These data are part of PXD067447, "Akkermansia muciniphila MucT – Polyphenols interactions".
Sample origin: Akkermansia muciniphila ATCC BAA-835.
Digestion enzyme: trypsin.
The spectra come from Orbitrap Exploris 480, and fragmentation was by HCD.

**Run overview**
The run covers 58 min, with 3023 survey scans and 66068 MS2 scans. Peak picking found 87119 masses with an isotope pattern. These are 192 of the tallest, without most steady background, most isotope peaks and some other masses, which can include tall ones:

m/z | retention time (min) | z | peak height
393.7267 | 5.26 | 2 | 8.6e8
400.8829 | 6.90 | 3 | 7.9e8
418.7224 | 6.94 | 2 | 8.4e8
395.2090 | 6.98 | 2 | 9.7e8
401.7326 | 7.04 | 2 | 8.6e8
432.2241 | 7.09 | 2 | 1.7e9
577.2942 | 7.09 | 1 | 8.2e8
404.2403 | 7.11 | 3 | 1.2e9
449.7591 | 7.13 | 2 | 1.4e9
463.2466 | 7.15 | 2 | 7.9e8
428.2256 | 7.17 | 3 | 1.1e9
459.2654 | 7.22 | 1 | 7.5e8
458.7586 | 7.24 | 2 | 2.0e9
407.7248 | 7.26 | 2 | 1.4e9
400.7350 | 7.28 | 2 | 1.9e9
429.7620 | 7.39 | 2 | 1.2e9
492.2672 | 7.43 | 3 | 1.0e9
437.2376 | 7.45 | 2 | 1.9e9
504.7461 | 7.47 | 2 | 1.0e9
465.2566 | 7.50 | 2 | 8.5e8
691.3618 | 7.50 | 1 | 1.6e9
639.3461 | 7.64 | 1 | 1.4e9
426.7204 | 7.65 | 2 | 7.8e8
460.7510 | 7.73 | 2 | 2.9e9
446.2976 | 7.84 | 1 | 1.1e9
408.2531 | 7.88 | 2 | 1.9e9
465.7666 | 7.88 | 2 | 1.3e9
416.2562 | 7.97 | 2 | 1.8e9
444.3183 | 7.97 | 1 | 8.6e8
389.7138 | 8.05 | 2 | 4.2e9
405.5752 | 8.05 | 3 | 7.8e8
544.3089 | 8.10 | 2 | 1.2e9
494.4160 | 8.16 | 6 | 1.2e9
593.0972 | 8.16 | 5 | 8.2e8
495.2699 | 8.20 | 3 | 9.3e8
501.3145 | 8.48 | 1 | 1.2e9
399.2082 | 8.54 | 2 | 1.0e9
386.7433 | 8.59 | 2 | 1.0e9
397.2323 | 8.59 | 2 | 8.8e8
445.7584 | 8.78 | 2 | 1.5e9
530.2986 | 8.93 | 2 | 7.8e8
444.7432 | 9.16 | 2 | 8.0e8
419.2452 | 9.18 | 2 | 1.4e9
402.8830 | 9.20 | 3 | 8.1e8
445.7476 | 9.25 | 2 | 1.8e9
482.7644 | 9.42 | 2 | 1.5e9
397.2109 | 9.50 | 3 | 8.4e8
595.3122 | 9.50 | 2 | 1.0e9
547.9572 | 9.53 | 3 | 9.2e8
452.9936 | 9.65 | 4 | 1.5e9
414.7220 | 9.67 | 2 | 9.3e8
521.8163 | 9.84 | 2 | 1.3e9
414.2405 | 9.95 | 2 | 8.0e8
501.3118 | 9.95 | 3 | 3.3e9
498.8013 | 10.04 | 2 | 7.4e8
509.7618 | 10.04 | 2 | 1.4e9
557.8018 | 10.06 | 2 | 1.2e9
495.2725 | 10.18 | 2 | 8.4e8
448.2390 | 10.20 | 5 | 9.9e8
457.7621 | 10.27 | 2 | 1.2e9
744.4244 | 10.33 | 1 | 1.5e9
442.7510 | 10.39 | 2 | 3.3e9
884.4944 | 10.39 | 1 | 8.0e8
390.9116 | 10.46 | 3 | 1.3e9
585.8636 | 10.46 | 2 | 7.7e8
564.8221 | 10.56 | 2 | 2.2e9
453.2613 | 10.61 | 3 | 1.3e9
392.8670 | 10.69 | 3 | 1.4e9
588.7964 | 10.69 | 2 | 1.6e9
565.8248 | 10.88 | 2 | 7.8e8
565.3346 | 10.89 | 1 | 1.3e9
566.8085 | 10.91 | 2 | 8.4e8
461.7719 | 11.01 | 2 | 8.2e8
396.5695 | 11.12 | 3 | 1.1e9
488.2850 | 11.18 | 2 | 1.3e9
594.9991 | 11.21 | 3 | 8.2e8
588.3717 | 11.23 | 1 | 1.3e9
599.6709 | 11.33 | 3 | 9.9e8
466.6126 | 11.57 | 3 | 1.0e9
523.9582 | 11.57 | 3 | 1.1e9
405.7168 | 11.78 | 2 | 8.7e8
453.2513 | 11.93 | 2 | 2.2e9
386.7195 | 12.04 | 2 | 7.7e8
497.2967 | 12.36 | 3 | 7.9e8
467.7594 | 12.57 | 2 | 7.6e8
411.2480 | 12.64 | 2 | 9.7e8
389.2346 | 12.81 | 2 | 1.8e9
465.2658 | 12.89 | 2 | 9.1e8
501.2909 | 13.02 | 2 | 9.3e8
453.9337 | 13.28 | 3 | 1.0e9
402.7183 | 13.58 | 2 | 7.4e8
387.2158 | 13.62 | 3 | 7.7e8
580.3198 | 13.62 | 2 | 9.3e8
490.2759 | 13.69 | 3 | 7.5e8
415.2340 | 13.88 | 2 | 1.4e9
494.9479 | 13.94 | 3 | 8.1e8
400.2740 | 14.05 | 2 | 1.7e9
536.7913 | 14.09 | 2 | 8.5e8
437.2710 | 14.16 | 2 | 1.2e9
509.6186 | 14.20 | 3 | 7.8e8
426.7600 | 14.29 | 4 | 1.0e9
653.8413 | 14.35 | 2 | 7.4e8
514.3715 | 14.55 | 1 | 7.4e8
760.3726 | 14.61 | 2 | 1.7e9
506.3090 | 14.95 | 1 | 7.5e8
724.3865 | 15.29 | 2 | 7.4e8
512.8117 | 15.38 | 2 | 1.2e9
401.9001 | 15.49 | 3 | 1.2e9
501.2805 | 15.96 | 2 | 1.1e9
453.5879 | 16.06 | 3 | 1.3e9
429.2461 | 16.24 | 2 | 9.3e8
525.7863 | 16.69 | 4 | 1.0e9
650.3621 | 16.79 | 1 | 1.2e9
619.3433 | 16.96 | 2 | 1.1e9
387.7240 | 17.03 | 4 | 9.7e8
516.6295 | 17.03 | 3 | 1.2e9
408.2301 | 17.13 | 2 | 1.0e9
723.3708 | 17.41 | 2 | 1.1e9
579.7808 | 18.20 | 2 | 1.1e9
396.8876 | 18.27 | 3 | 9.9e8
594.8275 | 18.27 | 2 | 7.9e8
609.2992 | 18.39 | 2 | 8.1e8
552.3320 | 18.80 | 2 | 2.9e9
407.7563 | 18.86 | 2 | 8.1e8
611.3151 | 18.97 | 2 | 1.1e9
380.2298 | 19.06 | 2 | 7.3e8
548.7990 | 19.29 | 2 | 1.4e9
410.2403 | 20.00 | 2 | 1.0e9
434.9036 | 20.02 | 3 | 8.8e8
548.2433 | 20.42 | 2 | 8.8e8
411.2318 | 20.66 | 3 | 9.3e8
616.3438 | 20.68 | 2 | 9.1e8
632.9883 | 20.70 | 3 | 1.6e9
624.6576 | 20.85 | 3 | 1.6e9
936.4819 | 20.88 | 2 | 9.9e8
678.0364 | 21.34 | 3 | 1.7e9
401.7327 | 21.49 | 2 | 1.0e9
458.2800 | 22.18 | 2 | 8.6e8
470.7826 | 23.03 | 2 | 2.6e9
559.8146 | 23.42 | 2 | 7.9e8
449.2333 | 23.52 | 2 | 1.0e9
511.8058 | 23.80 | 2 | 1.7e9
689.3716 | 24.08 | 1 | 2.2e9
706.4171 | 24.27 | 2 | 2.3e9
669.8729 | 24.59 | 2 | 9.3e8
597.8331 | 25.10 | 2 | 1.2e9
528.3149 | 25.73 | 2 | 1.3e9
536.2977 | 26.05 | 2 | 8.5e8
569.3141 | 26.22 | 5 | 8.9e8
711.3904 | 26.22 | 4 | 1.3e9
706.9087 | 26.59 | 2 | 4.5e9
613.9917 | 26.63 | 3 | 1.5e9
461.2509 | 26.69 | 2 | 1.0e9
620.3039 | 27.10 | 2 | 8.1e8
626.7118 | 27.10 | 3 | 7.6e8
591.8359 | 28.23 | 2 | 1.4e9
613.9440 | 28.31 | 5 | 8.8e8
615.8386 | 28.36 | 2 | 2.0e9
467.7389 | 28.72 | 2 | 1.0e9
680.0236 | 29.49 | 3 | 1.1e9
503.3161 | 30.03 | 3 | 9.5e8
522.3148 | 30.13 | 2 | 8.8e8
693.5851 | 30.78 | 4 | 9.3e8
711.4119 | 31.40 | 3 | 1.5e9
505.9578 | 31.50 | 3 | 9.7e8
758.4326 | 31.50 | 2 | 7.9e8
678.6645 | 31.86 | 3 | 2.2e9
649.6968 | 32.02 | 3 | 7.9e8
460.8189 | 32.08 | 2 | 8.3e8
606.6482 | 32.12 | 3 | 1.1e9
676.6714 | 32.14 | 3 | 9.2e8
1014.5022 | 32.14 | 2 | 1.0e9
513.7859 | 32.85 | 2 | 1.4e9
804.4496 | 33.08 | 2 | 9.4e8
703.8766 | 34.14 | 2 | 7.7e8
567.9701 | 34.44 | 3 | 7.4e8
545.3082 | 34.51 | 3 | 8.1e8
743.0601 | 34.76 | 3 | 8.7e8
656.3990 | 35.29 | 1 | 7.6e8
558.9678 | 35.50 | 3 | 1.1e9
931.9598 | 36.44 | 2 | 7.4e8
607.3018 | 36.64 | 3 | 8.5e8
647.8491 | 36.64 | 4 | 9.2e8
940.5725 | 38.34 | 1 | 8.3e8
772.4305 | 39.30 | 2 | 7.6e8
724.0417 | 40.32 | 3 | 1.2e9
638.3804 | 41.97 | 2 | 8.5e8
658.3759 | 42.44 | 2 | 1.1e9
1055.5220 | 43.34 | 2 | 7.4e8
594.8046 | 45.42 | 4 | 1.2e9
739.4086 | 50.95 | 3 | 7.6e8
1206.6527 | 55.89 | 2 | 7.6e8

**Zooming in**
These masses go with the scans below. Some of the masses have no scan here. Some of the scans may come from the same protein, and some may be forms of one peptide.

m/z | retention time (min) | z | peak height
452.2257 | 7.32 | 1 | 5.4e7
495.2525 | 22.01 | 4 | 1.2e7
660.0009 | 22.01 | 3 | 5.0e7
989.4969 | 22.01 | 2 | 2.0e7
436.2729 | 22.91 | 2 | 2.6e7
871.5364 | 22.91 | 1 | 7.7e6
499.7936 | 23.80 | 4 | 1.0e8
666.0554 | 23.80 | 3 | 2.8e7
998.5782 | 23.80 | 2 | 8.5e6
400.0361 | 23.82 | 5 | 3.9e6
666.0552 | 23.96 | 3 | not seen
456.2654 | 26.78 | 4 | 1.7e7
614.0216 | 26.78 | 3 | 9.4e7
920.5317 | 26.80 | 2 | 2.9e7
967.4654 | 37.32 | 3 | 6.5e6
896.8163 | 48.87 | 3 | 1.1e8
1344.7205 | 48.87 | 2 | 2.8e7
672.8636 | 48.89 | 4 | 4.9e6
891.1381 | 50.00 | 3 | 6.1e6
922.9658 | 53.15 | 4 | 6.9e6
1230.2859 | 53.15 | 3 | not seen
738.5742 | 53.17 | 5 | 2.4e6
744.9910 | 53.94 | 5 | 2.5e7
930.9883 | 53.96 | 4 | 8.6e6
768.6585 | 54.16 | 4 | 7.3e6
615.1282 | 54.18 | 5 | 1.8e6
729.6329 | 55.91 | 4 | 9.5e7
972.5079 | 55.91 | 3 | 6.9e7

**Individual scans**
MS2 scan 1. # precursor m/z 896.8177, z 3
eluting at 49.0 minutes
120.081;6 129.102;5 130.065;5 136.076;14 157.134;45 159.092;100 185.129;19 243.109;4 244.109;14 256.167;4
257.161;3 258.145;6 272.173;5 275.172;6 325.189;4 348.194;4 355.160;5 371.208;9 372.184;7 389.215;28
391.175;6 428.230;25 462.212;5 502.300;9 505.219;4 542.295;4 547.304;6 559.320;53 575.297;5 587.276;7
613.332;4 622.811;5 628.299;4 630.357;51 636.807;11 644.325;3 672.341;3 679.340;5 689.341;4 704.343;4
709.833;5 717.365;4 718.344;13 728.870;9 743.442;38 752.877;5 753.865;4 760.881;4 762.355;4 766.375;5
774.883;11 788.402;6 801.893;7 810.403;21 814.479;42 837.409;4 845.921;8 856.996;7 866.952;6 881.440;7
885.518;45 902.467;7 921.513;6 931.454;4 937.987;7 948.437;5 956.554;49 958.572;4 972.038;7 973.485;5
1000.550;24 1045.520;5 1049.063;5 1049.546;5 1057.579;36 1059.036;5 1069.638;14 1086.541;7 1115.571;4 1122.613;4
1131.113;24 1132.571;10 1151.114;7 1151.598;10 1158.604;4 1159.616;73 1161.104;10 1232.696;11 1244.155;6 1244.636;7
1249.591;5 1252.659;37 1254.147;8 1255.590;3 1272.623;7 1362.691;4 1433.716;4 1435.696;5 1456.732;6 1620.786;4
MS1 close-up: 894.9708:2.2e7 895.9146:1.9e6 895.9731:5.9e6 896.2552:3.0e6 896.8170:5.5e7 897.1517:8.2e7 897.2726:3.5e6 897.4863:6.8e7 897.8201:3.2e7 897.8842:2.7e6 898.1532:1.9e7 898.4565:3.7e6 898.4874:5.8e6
Fragment ions: 275.172 is y2, 389.215 is y3, 502.300 is y4, 559.320 is y5, 630.357 is y6, 743.442 is y7, 814.479 is y8, 885.518 is y9, 956.554 is y10, 1069.638 is y11, 1232.696 is y12, 856.996 is y17 2+, 921.513 is y18 2+, 972.038 is y19 2+, 1000.550 is y20 2+, 1057.579 is y21 2+, 1131.113 is y22 2+, 1159.616 is y23 2+, 1252.659 is y24 2+, 185.129 is b2, 371.208 is b3, 428.230 is b4, 575.297 is b5, 689.341 is b6, 679.340 is b13 2+, 1456.732 is b14, 728.870 is b14 2+, 810.403 is b15 2+, 866.952 is b16 2+, 902.467 is b17 2+, 937.987 is b18 2+, 129.102 is y1-H2O, 257.161 is y2-H2O, 258.145 is y2-NH3, 372.184 is y3-NH3, 542.295 is y5-NH3, 613.332 is y6-NH3, 1049.063 is y21-NH3 2+, 1151.114 is y23-NH3 2+, 1244.155 is y24-NH3 2+, 801.893 is b15-NH3 2+, 157.134 is a2, 547.304 is a5, 243.109 is internal NQ, 244.109 is internal WG, 256.167 is internal LAA, 325.189 is internal PGAV, 348.194 is internal YLA, 391.175 is internal WGF, 505.219 is internal WGFN, 120.081 is imm F, 136.076 is imm Y, 159.092 is imm W
Interpretation: AIWGFNGTERPGAVYLAAALAGLNQK
Est. probability: 99%
From: L-fucose isomerase (fucI, B2UN39)

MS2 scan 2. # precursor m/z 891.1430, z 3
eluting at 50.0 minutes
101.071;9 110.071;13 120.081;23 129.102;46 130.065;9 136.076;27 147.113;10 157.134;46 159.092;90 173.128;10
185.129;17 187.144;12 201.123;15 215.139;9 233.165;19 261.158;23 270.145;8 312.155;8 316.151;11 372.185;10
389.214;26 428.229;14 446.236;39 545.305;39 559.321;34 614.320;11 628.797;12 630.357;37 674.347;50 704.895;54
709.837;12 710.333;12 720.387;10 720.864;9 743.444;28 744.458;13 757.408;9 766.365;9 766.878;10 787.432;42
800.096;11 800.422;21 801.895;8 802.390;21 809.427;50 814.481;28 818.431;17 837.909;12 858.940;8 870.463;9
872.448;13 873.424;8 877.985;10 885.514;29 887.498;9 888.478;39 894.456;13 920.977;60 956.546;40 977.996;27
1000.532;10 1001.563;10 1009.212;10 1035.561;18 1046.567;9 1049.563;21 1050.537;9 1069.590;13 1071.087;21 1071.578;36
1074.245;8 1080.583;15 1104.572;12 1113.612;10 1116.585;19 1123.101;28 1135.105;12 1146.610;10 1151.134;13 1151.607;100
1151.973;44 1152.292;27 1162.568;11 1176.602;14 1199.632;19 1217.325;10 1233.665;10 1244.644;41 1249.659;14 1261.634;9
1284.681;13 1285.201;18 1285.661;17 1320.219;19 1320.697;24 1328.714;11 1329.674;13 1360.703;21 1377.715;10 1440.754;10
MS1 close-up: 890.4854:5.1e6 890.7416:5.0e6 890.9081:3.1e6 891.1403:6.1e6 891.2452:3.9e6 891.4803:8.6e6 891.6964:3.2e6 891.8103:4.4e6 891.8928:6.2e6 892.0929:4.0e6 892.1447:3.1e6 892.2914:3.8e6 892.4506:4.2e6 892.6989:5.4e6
Fragment ions: 147.113 is y1, 389.214 is y3, 559.321 is y5, 630.357 is y6, 743.444 is y7, 814.481 is y8, 885.514 is y9, 956.546 is y10, 185.129 is b2, 428.229 is b4, 801.895 is b15 2+, 129.102 is y1-H2O, 372.185 is y3-NH3, 157.134 is a2, 101.071 is imm Q, 120.081 is imm F, 136.076 is imm Y, 159.092 is imm W
Interpretation: AIWGFN[-17.0265]GTERPGAVYLAAALAGLNQK
Est. probability: 30%
From: L-fucose isomerase (fucI, B2UN39), if the peptide is right

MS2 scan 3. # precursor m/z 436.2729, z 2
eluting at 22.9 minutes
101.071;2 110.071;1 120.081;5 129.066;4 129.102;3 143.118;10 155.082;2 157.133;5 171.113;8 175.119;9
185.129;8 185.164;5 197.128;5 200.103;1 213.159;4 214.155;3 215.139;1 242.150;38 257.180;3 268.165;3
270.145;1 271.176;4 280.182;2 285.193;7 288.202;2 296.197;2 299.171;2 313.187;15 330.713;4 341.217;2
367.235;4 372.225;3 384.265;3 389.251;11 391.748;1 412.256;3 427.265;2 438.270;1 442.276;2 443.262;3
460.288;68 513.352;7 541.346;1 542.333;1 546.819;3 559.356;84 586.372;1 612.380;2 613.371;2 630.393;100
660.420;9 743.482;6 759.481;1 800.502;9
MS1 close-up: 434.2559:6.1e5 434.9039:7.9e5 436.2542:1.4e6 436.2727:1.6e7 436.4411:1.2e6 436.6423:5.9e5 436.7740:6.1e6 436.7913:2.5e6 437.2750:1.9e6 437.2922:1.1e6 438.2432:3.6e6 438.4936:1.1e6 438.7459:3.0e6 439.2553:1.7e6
Fragment ions: 175.119 is y1, 288.202 is y2, 389.251 is y3, 460.288 is y4, 559.356 is y5, 280.182 is y5 2+, 630.393 is y6, 743.482 is y7, 800.502 is y8, 129.066 is b2, 242.150 is b3, 313.187 is b4, 412.256 is b5, 271.176 is y2-NH3, 372.225 is y3-NH3, 442.276 is y4-H2O, 443.262 is y4-NH3, 541.346 is y5-H2O, 542.333 is y5-NH3, 612.380 is y6-H2O, 613.371 is y6-NH3, 391.748 is y8-H2O 2+, 101.071 is a2, 214.155 is a3, 285.193 is a4, 427.265 is p-H2O 2+, 143.118 is internal GL-CO, 157.133 is internal LA-CO, 171.113 is internal GL, 185.129 is internal LA, 197.128 is internal TL-H2O, 215.139 is internal TL, 341.217 is internal GLAV
Interpretation: AGLAVATLR
Est. probability: 99%
From: L-fucose isomerase (fucI, B2UN39)

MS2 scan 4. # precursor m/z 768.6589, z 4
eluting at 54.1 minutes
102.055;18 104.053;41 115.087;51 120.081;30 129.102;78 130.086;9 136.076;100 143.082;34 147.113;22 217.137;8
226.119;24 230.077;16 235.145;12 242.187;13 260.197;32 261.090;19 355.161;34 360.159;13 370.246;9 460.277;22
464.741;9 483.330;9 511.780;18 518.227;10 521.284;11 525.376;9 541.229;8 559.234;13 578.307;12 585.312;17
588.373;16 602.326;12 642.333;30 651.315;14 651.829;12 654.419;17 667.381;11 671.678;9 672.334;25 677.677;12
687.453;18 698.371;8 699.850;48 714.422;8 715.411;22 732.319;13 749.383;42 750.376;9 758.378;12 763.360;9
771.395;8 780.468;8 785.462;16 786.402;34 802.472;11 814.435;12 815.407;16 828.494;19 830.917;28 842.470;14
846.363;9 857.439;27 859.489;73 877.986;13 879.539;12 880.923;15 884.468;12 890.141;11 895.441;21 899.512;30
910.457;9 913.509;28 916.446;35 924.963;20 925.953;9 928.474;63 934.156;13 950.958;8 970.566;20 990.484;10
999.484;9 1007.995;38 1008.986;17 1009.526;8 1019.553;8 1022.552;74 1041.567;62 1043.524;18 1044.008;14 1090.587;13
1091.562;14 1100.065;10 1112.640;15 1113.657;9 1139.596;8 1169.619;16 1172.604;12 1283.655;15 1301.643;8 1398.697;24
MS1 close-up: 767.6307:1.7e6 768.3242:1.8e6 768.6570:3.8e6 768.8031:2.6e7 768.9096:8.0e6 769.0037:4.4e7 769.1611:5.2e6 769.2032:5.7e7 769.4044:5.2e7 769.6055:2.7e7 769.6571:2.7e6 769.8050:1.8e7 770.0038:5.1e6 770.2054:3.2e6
Fragment ions: 602.326 is y5, 715.411 is y6, 828.494 is y7, 970.566 is y9, 1112.640 is y11, 578.307 is b10 2+, 1283.655 is b11, 642.333 is b11 2+, 758.378 is b13 2+, 815.407 is b14 2+, 880.923 is b15 2+, 916.446 is b16 2+, 677.677 is b18 3+, 786.402 is b22 3+, 698.371 is y6-NH3, 1007.995 is y19-NH3 2+, 1172.604 is y22-NH3 2+, 749.383 is b13-H2O 2+, 102.055 is imm E, 104.053 is imm M
Interpretation: RLGVRESLEDQTMNMAKAAAALIEANIR
Est. probability: 90%
From: L-fucose isomerase (fucI, B2UN39)
Further peaks fit a co-eluting peptide: AATDEAKVAALMEVLKLAPQEYVDNFYGDVKAEIK, 5+, precursor 768.80. Ions: 143.082 is b2, 147.113 is y1, 260.197 is y2, 460.277 is y4, 559.234 is b6, 588.373 is y5, 857.439 is b9, 859.489 is y8, 928.474 is b10, 1022.552 is y9, 1169.619 is y10, 1301.643 is b13

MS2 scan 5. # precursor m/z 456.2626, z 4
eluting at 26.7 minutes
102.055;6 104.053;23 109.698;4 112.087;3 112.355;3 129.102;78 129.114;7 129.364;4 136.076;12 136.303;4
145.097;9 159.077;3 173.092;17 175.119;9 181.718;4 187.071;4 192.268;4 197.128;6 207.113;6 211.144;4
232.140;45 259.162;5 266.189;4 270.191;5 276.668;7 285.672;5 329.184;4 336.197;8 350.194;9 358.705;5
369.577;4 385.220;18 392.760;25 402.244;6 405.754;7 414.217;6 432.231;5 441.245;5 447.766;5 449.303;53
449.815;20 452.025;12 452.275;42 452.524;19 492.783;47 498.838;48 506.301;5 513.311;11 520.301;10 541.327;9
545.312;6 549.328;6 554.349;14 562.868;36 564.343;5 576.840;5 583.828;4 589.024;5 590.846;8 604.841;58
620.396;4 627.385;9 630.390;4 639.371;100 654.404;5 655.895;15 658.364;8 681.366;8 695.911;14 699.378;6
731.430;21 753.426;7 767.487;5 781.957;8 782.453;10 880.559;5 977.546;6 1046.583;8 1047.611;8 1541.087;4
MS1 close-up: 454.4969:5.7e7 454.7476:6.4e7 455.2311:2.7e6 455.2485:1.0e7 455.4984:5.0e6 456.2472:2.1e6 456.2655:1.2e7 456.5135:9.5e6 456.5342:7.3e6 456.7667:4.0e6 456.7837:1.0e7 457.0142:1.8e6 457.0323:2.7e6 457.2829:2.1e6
Fragment ions: 175.119 is y1, 232.140 is y2, 492.783 is y9 2+, 549.328 is y10 2+, 590.846 is y11 2+, 639.371 is y12 2+, 695.911 is y13 2+, 731.430 is y14 2+, 781.957 is y15 2+, 564.343 is y16 3+, 432.231 is b4, 545.312 is b5, 414.217 is b4-H2O, 104.053 is imm M, 112.087 is imm R-NH3, 129.114 is imm R, 782.453 is y15 2+ iso1
Interpretation: MKTALPT[-18.0106]IGIRPTIDGR
Est. probability: 90%
From: L-fucose isomerase (fucI, B2UN39)

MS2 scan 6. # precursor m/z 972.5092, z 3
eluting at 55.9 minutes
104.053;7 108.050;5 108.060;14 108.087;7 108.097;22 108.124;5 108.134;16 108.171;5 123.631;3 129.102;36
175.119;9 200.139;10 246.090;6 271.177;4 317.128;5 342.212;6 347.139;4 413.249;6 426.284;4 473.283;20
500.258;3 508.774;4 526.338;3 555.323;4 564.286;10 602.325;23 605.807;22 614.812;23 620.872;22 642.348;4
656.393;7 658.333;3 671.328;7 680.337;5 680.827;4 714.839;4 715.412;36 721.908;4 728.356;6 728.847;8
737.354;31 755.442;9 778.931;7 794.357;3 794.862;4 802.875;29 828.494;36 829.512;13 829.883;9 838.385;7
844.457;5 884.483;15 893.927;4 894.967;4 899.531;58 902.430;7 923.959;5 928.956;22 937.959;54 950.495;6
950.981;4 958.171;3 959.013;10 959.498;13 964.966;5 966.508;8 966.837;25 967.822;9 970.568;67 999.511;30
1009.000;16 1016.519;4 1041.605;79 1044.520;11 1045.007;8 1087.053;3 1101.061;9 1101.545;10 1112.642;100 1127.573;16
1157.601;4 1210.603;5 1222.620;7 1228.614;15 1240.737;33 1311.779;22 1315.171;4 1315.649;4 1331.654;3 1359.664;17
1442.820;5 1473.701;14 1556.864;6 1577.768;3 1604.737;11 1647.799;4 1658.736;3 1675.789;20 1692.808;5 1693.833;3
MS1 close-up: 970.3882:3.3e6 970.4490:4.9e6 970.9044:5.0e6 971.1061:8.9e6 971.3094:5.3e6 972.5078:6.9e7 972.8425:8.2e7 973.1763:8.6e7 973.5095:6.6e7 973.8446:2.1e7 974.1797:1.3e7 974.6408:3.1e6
Compared with scan 4, this peptide measures about 156.10 Da lighter. Shared peaks include scan 4's y5, y6, y7, y9 and y11. Moved by the same mass, divided by the ion's charge: scan 4's b10 2+ to 500.258 (b9 2+ here), b11 to 1127.573 (b10 here), b11 2+ to 564.286 (b10 2+ here), b13 2+ to 680.337 (b12 2+ here), b14 2+ to 737.354 (b13 2+ here).
Fragment ions: 175.119 is y1, 473.283 is y4, 602.325 is y5, 715.412 is y6, 828.494 is y7, 899.531 is y8, 970.568 is y9, 1041.605 is y10, 1112.642 is y11, 1240.737 is y12, 620.872 is y12 2+, 1311.779 is y13, 656.393 is y13 2+, 1442.820 is y14, 721.908 is y14 2+, 1556.864 is y15, 778.931 is y15 2+, 844.457 is y16 2+, 894.967 is y17 2+, 959.013 is y18 2+, 1016.519 is y19 2+, 426.284 is b4, 555.323 is b5, 642.348 is b6, 755.442 is b7, 884.483 is b8, 999.511 is b9, 500.258 is b9 2+, 1127.573 is b10, 564.286 is b10 2+, 1228.614 is b11, 614.812 is b11 2+, 1359.664 is b12, 680.337 is b12 2+, 1473.701 is b13, 737.354 is b13 2+, 1604.737 is b14, 802.875 is b14 2+, 1675.789 is b15, 838.385 is b15 2+, 902.430 is b16 2+, 937.959 is b17 2+, 1009.000 is b19 2+, 1044.520 is b20 2+, 1101.061 is b21 2+, 1157.601 is b22 2+, 271.177 is y2-NH3, 950.495 is y18-NH3 2+, 1315.171 is y24-NH3 2+, 1210.603 is b11-H2O, 605.807 is b11-H2O 2+, 671.328 is b12-H2O 2+, 728.356 is b13-H2O 2+, 728.847 is b13-NH3 2+, 794.357 is b14-NH3 2+, 1658.736 is b15-NH3, 829.883 is b15-NH3 2+, 893.927 is b16-NH3 2+, 928.956 is b17-H2O 2+, 964.966 is b18-NH3 2+, 1331.654 is a12, 966.508 is p-H2O 3+, 966.837 is p-NH3 3+, 200.139 is internal AK, 246.090 is internal MN, 317.128 is internal NMA, 342.212 is internal AKAA, 347.139 is internal TMN, 104.053 is imm M, 794.862 is b14-NH3 2+ iso1
Interpretation: LGVRESLEDQTMNMAKAAAALIEANIR
Est. probability: 99%
From: L-fucose isomerase (fucI, B2UN39)

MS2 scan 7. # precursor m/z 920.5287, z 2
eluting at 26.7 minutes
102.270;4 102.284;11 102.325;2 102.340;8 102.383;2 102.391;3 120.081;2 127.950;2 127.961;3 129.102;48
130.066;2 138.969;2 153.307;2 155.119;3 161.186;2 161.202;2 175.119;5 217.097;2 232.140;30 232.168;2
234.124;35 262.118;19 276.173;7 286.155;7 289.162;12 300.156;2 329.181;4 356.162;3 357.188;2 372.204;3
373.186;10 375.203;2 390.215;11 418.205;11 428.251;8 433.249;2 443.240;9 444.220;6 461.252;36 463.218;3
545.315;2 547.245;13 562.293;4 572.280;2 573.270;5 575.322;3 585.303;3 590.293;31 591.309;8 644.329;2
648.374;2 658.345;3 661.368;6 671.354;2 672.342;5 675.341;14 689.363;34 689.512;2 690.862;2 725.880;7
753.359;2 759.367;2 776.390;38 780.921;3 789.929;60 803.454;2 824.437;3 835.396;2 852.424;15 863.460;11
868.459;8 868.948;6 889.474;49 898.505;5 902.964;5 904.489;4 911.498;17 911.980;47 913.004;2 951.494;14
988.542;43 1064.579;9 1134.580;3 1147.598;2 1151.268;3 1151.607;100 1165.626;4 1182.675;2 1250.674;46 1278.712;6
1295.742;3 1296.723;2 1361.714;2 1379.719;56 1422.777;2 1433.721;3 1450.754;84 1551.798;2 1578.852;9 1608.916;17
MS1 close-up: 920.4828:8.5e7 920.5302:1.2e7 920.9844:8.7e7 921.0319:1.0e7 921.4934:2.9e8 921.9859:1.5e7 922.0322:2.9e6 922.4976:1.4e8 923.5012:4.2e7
Relative to scan 5, the neutral mass is about 18.02 Da heavier. Shared peaks include that scan's b5, y1 and y2. Shifted by that mass, divided by the ion's charge: that scan's y12 2+ to 648.374.
Fragment ions: 175.119 is y1, 232.140 is y2, 658.345 is y6, 1295.742 is y12, 648.374 is y12 2+, 545.315 is b5, 1608.916 is b15, 1278.712 is y12-NH3
Interpretation: MKTALPTIGIRPTIDGR
Est. probability: 90%
From: L-fucose isomerase (fucI, B2UN39)
Further peaks fit a co-eluting peptide: NFKAEVYVLTKEEGGR, 2+, precursor 920.48. Ions: 262.118 is b2, 289.162 is y3, 390.215 is b3, 418.205 is y4, 461.252 is b4, 547.245 is y5, 590.293 is b5, 675.341 is y6, 689.363 is b6, 776.390 is y7, 852.424 is b7, 889.474 is y8, 951.494 is b8, 988.542 is y9, 1064.579 is b9, 1151.607 is y10, 1165.626 is b10, 1250.674 is y11, 1379.719 is y12, 1450.754 is y13, 1551.798 is b13, 1578.852 is y14

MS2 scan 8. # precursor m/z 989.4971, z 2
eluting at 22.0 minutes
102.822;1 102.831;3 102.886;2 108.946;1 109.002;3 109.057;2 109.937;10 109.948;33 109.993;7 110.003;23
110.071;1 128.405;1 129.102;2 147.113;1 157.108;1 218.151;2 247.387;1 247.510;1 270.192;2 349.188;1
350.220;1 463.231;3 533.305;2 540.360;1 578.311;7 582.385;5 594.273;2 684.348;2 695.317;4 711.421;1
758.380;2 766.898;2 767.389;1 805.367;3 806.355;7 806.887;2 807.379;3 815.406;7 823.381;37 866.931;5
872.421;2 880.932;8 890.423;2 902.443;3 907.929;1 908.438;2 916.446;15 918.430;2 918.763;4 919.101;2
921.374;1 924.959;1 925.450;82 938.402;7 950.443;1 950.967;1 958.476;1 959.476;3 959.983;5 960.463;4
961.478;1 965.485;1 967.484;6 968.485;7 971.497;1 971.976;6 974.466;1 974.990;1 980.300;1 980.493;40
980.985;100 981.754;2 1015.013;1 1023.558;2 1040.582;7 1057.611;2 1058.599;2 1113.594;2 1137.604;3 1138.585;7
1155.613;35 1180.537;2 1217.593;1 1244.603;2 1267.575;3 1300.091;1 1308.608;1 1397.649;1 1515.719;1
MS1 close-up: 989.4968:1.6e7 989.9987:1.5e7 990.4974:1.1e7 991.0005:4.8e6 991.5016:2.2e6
Compared with scan 4, this peptide measures about 1093.63 Da lighter. Shared peaks include scan 4's b10 2+, b13 2+, b14 2+, b15 2+ and b16 2+.
Fragment ions: 147.113 is y1, 218.151 is y2, 349.188 is y3, 463.231 is y4, 594.273 is y5, 695.317 is y6, 823.381 is y7, 938.402 is y8, 1180.537 is y10, 1267.575 is y11, 270.192 is b2, 582.385 is b5, 711.421 is b6, 1040.582 is b9, 1155.613 is b10, 578.311 is b10 2+, 758.380 is b13 2+, 815.406 is b14 2+, 880.932 is b15 2+, 916.446 is b16 2+, 129.102 is y1-H2O, 805.367 is y7-H2O, 806.355 is y7-NH3, 921.374 is y8-NH3, 902.443 is y16-H2O 2+, 1023.558 is b9-NH3, 1137.604 is b10-H2O, 1138.585 is b10-NH3, 684.348 is b12-NH3 2+, 806.887 is b14-NH3 2+, 872.421 is b15-NH3 2+, 907.929 is b16-NH3 2+, 980.493 is p-H2O 2+, 980.985 is p-NH3 2+, 908.438 is b16-NH3 2+ iso1
Interpretation: RLGVRESLEDQTMNMAK
Est. probability: 99%
From: L-fucose isomerase (fucI, B2UN39)

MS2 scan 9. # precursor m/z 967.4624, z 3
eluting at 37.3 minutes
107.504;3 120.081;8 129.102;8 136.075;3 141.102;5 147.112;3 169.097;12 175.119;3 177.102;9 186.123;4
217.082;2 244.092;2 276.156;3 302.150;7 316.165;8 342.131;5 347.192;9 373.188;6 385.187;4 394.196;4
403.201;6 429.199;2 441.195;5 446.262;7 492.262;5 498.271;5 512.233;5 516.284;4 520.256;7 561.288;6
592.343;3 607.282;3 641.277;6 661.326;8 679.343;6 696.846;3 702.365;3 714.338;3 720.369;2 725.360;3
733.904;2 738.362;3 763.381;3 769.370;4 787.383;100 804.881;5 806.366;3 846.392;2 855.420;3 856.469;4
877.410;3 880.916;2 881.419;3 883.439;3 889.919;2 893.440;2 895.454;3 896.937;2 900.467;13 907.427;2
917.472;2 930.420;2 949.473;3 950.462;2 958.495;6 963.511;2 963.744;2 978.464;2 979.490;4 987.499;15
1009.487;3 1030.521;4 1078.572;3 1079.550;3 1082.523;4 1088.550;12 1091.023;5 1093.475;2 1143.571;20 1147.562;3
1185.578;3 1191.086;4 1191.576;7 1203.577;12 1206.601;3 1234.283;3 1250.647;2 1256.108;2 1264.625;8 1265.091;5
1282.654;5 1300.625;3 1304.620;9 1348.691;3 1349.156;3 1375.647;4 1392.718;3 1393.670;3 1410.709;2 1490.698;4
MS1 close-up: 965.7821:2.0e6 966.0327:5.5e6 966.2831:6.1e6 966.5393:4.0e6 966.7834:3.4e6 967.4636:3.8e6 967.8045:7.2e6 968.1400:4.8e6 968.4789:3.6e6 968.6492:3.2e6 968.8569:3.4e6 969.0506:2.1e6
Fragment ions: 147.112 is y1, 276.156 is y2, 347.192 is y3, 446.262 is y4, 561.288 is y5, 787.383 is y7, 394.196 is y7 2+, 900.467 is y8, 987.499 is y9, 1088.550 is y10, 1203.577 is y11, 1304.620 is y12, 1375.647 is y13, 1490.698 is y14, 1009.487 is y19 2+, 1091.023 is y20 2+, 1147.562 is y21 2+, 1191.086 is y22 2+, 1264.625 is y23 2+, 302.150 is b3, 373.188 is b4, 520.256 is b5, 607.282 is b6, 720.369 is b7, 883.439 is b8, 1282.654 is b12, 1410.709 is b13, 763.381 is b14 2+, 129.102 is y1-H2O, 769.370 is y7-H2O, 385.187 is y7-H2O 2+, 1185.578 is y11-H2O, 1256.108 is y23-NH3 2+, 702.365 is b7-H2O, 1392.718 is b13-H2O, 1393.670 is b13-NH3, 696.846 is b13-H2O 2+, 177.102 is a2, 492.262 is a5, 141.102 is internal PA-CO, 169.097 is internal PA, 186.123 is internal GK, 217.082 is internal TD, 244.092 is internal QD, 316.165 is internal FPA, 342.131 is internal PED, 403.201 is internal PAFS, 441.195 is internal PEDV, 512.233 is internal PEDVA, 516.284 is internal PAFSI, 641.277 is internal PEDVAE, 679.343 is internal PAFSIY, 120.081 is imm F, 136.075 is imm Y
Interpretation: GFPAFSIYGKDVQDATDTSIPEDVAEK
Est. probability: 90%
From: L-fucose isomerase (fucI, B2UN39)

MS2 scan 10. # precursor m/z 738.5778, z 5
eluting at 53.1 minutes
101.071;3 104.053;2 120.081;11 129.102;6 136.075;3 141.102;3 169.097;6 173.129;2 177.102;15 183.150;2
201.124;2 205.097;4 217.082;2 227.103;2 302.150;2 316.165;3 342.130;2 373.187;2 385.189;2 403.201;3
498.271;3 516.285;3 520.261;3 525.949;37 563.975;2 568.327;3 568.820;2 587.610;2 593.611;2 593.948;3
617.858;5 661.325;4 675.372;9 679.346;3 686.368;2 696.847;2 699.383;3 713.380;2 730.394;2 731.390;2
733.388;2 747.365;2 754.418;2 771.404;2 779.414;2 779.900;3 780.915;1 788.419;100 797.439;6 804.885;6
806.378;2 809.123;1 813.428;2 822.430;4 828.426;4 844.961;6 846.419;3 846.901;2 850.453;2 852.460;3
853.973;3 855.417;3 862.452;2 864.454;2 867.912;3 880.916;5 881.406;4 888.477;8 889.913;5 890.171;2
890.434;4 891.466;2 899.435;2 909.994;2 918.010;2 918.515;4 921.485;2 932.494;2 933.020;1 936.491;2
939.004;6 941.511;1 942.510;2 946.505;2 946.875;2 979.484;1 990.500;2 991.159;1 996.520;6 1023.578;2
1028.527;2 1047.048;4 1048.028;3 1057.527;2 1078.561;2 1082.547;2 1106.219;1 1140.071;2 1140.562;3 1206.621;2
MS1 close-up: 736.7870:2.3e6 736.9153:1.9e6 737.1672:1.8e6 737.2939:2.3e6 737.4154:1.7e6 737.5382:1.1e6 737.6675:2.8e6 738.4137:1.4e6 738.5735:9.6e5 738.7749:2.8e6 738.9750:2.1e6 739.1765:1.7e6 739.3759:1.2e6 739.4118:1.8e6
Compared with scan 9, the neutral mass is about 788.49 Da heavier. Shared peaks include that scan's b3, b4 and b5.
Fragment ions: 568.327 is y9 2+, 617.858 is y10 2+, 675.372 is y11 2+, 788.419 is y13 2+, 525.949 is y13 3+, 844.961 is y14 2+, 888.477 is y15 2+, 939.004 is y16 2+, 996.520 is y17 2+, 1047.048 is y18 2+, 1082.547 is y19 2+, 1140.071 is y20 2+, 990.500 is y26 3+, 1106.219 is y29 3+, 205.097 is b2, 302.150 is b3, 373.187 is b4, 520.261 is b5, 779.414 is y13-H2O 2+, 779.900 is y13-NH3 2+, 696.847 is b13-H2O 2+, 177.102 is a2, 141.102 is internal PA-CO, 169.097 is internal PA, 173.129 is internal SI-CO, 201.124 is internal SI, 217.082 is internal TD, 227.103 is internal PE, 316.165 is internal FPA, 342.130 is internal PED, 403.201 is internal PAFS, 516.285 is internal PAFSI, 679.346 is internal PAFSIY, 101.071 is imm Q, 120.081 is imm F, 136.075 is imm Y
Interpretation: GFPAFSIYGKDVQDATDTSIPEDVAEKILRFCR
Est. probability: 90%
From: L-fucose isomerase (fucI, B2UN39)

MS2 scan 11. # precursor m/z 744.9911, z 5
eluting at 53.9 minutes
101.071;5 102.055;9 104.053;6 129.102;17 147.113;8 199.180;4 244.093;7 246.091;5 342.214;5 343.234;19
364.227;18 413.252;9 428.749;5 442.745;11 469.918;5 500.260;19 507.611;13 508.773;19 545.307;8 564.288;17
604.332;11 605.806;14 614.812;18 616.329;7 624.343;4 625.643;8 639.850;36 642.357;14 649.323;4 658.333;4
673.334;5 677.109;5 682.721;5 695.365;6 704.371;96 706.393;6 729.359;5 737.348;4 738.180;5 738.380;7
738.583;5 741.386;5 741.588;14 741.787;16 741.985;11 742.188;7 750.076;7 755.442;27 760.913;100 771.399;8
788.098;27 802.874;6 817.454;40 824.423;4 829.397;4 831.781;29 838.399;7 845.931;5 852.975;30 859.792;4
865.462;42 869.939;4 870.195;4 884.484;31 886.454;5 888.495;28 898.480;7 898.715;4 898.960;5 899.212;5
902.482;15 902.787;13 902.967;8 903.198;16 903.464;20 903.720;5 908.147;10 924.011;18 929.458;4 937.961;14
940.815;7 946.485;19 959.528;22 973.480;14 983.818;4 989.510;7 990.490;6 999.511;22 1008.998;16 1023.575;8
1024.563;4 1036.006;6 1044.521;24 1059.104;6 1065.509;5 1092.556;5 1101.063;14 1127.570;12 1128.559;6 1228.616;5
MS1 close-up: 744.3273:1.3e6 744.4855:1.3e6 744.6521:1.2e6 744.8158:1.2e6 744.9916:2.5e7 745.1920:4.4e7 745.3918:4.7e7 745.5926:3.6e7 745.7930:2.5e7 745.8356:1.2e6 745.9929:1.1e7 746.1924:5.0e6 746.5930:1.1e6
Against scan 6, the neutral mass is about 805.41 Da heavier. Recurring here: scan 6's b11 2+, b13 2+, b14 2+, b15 2+, b17 2+, b19 2+, b20 2+ and b21 2+. Shifted by that mass, divided by the ion's charge: that scan's y12 2+ to 1023.575 (y20 2+ here), y13 2+ to 1059.104 (y21 2+ here).
Fragment ions: 147.113 is y1, 343.234 is y3, 616.329 is y6, 824.423 is y8, 604.332 is y11 2+, 639.850 is y12 2+, 704.371 is y13 2+, 469.918 is y13 3+, 760.913 is y14 2+, 507.611 is y14 3+, 817.454 is y15 2+, 545.307 is y15 3+, 852.975 is y16 2+, 888.495 is y17 2+, 924.011 is y18 2+, 959.528 is y19 2+, 1023.575 is y20 2+, 682.721 is y20 3+, 1059.104 is y21 2+, 706.393 is y21 3+, 750.076 is y22 3+, 788.098 is y23 3+, 831.781 is y24 3+, 865.462 is y25 3+, 908.147 is y26 3+, 946.485 is y27 3+, 989.510 is y28 3+, 642.357 is b6, 755.442 is b7, 884.484 is b8, 442.745 is b8 2+, 999.511 is b9, 500.260 is b9 2+, 1127.570 is b10, 564.288 is b10 2+, 1228.616 is b11, 614.812 is b11 2+, 737.348 is b13 2+, 802.874 is b14 2+, 838.399 is b15 2+, 937.961 is b17 2+, 625.643 is b17 3+, 973.480 is b18 2+, 649.323 is b18 3+, 1008.998 is b19 2+, 1044.521 is b20 2+, 1101.063 is b21 2+, 129.102 is y1-H2O, 695.365 is y13-H2O 2+, 624.343 is b6-H2O, 605.806 is b11-H2O 2+, 829.397 is b15-H2O 2+, 1036.006 is b20-NH3 2+, 1092.556 is b21-NH3 2+, 741.386 is p-H2O 5+, 741.588 is p-NH3 5+, 244.093 is internal DQ, 246.091 is internal MN, 342.214 is internal AKAA, 101.071 is imm Q, 102.055 is imm E, 104.053 is imm M, 741.787 is p-NH3 5+ iso1, 741.985 is p-NH3 5+ iso2, 742.188 is p-NH3 5+ iso3
Interpretation: LGVRESLEDQTMNMAKAAAALIEANIRHASGEPVK
Est. probability: 99%
From: L-fucose isomerase (fucI, B2UN39)

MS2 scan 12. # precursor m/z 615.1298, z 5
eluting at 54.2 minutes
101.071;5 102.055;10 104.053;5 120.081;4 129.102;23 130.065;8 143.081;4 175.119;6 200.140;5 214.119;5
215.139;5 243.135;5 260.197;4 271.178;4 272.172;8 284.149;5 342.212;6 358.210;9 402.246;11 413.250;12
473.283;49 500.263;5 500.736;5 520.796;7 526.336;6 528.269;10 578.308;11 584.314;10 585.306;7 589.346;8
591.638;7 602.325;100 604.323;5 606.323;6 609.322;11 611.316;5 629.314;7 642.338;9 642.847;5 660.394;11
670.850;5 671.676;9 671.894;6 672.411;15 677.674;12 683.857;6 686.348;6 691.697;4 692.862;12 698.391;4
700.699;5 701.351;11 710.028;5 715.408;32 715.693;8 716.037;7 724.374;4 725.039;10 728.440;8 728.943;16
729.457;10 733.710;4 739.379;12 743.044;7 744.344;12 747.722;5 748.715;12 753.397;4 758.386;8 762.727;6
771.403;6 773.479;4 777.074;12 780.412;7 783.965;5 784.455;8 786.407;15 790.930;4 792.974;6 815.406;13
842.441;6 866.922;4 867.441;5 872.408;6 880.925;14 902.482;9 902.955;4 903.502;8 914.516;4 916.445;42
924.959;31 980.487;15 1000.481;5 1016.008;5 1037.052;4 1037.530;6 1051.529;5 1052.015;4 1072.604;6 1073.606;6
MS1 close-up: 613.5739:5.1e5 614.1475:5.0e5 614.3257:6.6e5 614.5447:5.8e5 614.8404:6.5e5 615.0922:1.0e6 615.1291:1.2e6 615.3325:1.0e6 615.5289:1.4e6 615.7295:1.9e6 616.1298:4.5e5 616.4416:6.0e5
The same neutral mass as scan 4, at another charge and at about the same time. Recurring here: that scan's b13 2+, b14 2+, b15 2+, b16 2+, b18 3+, b22 3+, y5 and y6.
Fragment ions: 175.119 is y1, 402.246 is y3, 473.283 is y4, 602.325 is y5, 715.408 is y6, 358.210 is y6 2+, 520.796 is b9 2+, 578.308 is b10 2+, 642.338 is b11 2+, 692.862 is b12 2+, 758.386 is b13 2+, 815.406 is b14 2+, 880.925 is b15 2+, 916.445 is b16 2+, 980.487 is b17 2+, 1016.008 is b18 2+, 677.674 is b18 3+, 1051.529 is b19 2+, 701.351 is b19 3+, 725.039 is b20 3+, 748.715 is b21 3+, 786.407 is b22 3+, 271.178 is y2-NH3, 584.314 is y5-H2O, 585.306 is y5-NH3, 698.391 is y6-NH3, 683.857 is b12-H2O 2+, 872.408 is b15-NH3 2+, 143.081 is internal AA, 200.140 is internal AK, 214.119 is internal AAA, 215.139 is internal LE-CO, 243.135 is internal LE, 342.212 is internal AKAA, 101.071 is imm Q, 102.055 is imm E, 104.053 is imm M
Interpretation: RLGVRESLEDQTMNMAKAAAALIEANIR
Est. probability: 99%
From: L-fucose isomerase (fucI, B2UN39)
Further peaks fit a co-eluting peptide: RGQWTDQQLAAKAVELAESILK, 4+, precursor 614.59. Ions: 260.197 is y2, 528.269 is b4, 629.314 is b5, 660.394 is y6, 744.344 is b6, 773.479 is y7

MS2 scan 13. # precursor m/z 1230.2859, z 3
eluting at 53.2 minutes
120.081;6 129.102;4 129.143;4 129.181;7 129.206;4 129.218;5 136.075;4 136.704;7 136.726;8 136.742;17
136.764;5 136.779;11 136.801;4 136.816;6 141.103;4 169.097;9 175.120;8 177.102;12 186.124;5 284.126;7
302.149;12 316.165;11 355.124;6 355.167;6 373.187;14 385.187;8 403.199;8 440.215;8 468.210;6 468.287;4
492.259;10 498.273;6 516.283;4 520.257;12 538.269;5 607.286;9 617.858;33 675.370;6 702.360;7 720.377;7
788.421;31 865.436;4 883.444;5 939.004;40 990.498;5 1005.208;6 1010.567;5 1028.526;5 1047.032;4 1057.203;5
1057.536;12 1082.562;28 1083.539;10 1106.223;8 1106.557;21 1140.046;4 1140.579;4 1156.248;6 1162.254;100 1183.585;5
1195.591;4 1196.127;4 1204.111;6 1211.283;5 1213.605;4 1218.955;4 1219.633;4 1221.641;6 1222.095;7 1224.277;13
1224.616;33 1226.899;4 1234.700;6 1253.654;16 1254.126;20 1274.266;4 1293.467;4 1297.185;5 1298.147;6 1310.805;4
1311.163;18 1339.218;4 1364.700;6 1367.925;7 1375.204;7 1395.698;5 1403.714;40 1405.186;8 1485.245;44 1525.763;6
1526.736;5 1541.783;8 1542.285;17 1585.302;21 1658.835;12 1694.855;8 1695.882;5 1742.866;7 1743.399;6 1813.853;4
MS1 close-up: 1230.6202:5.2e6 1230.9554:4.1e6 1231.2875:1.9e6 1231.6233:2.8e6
The same neutral mass as scan 10, in a different charge state and at about the same time. Recurring here: scan 10's b4, b5, y10 2+, y11 2+, y13 2+, y16 2+, y18 2+ and y19 2+.
Fragment ions: 175.120 is y1, 468.287 is y7 2+, 1234.700 is y10, 617.858 is y10 2+, 675.370 is y11 2+, 788.421 is y13 2+, 939.004 is y16 2+, 1047.032 is y18 2+, 1082.562 is y19 2+, 1204.111 is y21 2+, 1253.654 is y22 2+, 1311.163 is y23 2+, 1375.204 is y24 2+, 1403.714 is y25 2+, 1485.245 is y26 2+, 1541.783 is y27 2+, 1585.302 is y28 2+, 1658.835 is y29 2+, 1742.866 is y31 2+, 1162.254 is y31 3+, 1211.283 is y32 3+, 302.149 is b3, 373.187 is b4, 520.257 is b5, 607.286 is b6, 720.377 is b7, 883.444 is b8, 1183.585 is b11, 1195.591 is y21-NH3 2+, 702.360 is b7-H2O, 865.436 is b8-H2O, 177.102 is a2, 492.259 is a5, 1224.277 is p-H2O 3+, 1224.616 is p-NH3 3+, 141.103 is internal PA-CO, 169.097 is internal PA, 186.124 is internal GK, 316.165 is internal FPA, 403.199 is internal PAFS, 516.283 is internal PAFSI, 120.081 is imm F, 136.075 is imm Y, 1542.285 is y27 2+ iso1
Interpretation: GFPAFSIYGKDVQDATDTSIPEDVAEKILRFCR
Est. probability: 99%
From: L-fucose isomerase (fucI, B2UN39)

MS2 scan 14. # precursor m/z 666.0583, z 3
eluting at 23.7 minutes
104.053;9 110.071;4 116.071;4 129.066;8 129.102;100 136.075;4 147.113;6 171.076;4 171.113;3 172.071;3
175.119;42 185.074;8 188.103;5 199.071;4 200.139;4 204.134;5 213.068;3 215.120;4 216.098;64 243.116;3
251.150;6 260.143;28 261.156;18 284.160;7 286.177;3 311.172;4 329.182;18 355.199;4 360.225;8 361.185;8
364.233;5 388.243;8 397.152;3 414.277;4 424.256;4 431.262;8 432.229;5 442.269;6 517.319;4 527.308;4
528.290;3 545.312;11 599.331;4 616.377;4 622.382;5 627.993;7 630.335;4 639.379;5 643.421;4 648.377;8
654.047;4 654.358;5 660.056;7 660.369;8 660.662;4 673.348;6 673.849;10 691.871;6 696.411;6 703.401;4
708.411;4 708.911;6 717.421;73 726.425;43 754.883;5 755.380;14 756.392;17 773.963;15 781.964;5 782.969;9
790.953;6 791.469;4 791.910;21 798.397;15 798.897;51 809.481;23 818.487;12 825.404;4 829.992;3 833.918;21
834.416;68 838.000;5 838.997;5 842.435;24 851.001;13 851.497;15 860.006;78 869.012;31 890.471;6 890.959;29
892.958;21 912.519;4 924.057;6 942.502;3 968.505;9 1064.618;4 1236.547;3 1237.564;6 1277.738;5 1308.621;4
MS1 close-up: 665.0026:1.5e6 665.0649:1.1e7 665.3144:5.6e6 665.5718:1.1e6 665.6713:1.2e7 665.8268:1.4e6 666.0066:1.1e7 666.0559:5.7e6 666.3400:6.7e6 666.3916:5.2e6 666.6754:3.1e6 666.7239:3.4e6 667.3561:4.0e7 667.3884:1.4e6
Relative to scan 7, the neutral mass is about 156.11 Da heavier. The peaks in common include that scan's b5 and y1. Moved by the same mass, divided by the ion's charge: that scan's y2 to 388.243 (y3 here), y12 2+ to 726.425 (y13 2+ here).
Fragment ions: 175.119 is y1, 388.243 is y3, 726.425 is y13 2+, 782.969 is y14 2+, 818.487 is y15 2+, 869.012 is y16 2+, 260.143 is b2, 432.229 is b4, 545.312 is b5, 599.331 is y5-NH3, 717.421 is y13-H2O 2+, 773.963 is y14-H2O 2+, 809.481 is y15-H2O 2+, 860.006 is y16-H2O 2+, 924.057 is y17-H2O 2+, 243.116 is b2-NH3, 528.290 is b5-NH3, 517.319 is a5, 660.056 is p-H2O 3+, 286.177 is internal TAL, 104.053 is imm M
Interpretation: MKTALPTIGIRPTIDGRR
Est. probability: 90%
From: L-fucose isomerase (fucI, B2UN39)

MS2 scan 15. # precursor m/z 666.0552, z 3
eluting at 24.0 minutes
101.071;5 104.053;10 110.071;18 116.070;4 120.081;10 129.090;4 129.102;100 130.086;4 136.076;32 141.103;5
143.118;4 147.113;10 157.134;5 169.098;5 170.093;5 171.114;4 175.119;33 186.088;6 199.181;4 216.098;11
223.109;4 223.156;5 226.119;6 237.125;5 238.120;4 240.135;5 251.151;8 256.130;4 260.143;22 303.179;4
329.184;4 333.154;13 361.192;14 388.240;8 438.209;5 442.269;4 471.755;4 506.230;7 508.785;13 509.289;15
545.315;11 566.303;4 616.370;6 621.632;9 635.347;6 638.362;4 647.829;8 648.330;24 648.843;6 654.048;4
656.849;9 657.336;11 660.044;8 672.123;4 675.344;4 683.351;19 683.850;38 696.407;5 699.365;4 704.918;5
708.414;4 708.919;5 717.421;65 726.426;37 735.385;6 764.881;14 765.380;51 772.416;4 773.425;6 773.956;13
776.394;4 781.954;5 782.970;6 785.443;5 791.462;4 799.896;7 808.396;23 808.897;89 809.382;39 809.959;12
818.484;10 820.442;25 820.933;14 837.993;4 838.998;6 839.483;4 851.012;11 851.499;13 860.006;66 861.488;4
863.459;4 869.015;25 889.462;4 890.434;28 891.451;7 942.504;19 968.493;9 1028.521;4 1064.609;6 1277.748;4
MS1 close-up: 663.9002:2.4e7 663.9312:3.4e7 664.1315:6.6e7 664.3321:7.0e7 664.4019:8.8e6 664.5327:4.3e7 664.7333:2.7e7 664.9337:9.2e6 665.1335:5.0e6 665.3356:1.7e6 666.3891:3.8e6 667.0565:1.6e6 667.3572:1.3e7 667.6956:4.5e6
Same precursor as scan 14 and at about the same time. The peaks in common include scan 14's b2, b5, y1, y3, y13 2+, y14 2+, y15 2+ and y16 2+.
Fragment ions: 175.119 is y1, 388.240 is y3, 726.426 is y13 2+, 782.970 is y14 2+, 818.484 is y15 2+, 869.015 is y16 2+, 260.143 is b2, 361.192 is b3, 545.315 is b5, 717.421 is y13-H2O 2+, 773.956 is y14-H2O 2+, 809.959 is y15-NH3 2+, 860.006 is y16-H2O 2+, 839.483 is b8-NH3, 660.044 is p-H2O 3+, 104.053 is imm M
Interpretation: MKTALPTIGIRPTIDGRR
Est. probability: 90%
From: L-fucose isomerase (fucI, B2UN39)

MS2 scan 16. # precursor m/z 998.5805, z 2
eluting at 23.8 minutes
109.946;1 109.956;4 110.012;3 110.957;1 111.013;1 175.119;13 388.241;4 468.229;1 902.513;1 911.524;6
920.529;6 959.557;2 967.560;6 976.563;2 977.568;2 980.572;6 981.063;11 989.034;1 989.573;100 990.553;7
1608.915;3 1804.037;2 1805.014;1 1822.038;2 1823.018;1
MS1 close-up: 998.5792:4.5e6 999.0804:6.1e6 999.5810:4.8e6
Relative to scan 7, this peptide measures about 156.10 Da heavier. The peaks in common include that scan's b15 and y1. Shifted by that mass: scan 7's y2 to 388.241 (y3 here).
Fragment ions: 175.119 is y1, 388.241 is y3, 1608.915 is b15, 1822.038 is b17, 911.524 is b17 2+, 1804.037 is b17-H2O, 1805.014 is b17-NH3, 902.513 is b17-H2O 2+, 989.573 is p-H2O 2+
Interpretation: MKTALPTIGIRPTIDGRR
Est. probability: 60%
From: L-fucose isomerase (fucI, B2UN39), if the peptide is right

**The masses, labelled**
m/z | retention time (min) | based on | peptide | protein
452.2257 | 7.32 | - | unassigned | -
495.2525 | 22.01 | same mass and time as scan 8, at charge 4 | RLGVRESLEDQTMNMAK | fucI
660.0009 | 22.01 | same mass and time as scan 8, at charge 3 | RLGVRESLEDQTMNMAK | fucI
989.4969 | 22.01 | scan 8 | RLGVRESLEDQTMNMAK | fucI
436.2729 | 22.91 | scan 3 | AGLAVATLR | fucI
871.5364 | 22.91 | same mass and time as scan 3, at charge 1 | AGLAVATLR | fucI
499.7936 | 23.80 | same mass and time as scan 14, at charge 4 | MKTALPTIGIRPTIDGRR | fucI
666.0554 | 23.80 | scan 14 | MKTALPTIGIRPTIDGRR | fucI
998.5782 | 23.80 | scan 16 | MKTALPTIGIRPTIDGRR (uncertain) | fucI, if the peptide is right
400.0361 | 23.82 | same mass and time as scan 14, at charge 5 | MKTALPTIGIRPTIDGRR | fucI
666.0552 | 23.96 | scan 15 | MKTALPTIGIRPTIDGRR | fucI
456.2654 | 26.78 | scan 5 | MKTALPT[-18.0106]IGIRPTIDGR | fucI
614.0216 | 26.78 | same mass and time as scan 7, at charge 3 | MKTALPTIGIRPTIDGR | fucI
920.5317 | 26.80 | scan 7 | MKTALPTIGIRPTIDGR | fucI
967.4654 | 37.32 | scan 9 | GFPAFSIYGKDVQDATDTSIPEDVAEK | fucI
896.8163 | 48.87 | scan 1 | AIWGFNGTERPGAVYLAAALAGLNQK | fucI
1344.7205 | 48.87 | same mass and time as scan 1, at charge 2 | AIWGFNGTERPGAVYLAAALAGLNQK | fucI
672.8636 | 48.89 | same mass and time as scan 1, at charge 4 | AIWGFNGTERPGAVYLAAALAGLNQK | fucI
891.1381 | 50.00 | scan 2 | AIWGFN[-17.0265]GTERPGAVYLAAALAGLNQK (only a guess) | fucI, if the peptide is right
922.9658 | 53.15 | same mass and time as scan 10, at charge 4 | GFPAFSIYGKDVQDATDTSIPEDVAEKILRFCR | fucI
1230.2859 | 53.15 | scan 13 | GFPAFSIYGKDVQDATDTSIPEDVAEKILRFCR | fucI
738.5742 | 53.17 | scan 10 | GFPAFSIYGKDVQDATDTSIPEDVAEKILRFCR | fucI
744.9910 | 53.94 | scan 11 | LGVRESLEDQTMNMAKAAAALIEANIRHASGEPVK | fucI
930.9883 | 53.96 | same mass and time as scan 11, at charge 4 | LGVRESLEDQTMNMAKAAAALIEANIRHASGEPVK | fucI
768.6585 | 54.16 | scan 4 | RLGVRESLEDQTMNMAKAAAALIEANIR | fucI
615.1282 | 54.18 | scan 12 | RLGVRESLEDQTMNMAKAAAALIEANIR | fucI
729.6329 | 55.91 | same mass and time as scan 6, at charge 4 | LGVRESLEDQTMNMAKAAAALIEANIR | fucI
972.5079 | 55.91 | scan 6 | LGVRESLEDQTMNMAKAAAALIEANIR | fucI

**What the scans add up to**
- Scans 1, 3, 4, 5, 6, 7, 8, 9, 10, 11, 12, 13, 14 and 15: 10 peptides of L-fucose isomerase (fucI, B2UN39). These scans cover residues 1-53 and 105-172 of its 592 residues. Scans 2 and 16 may belong here too.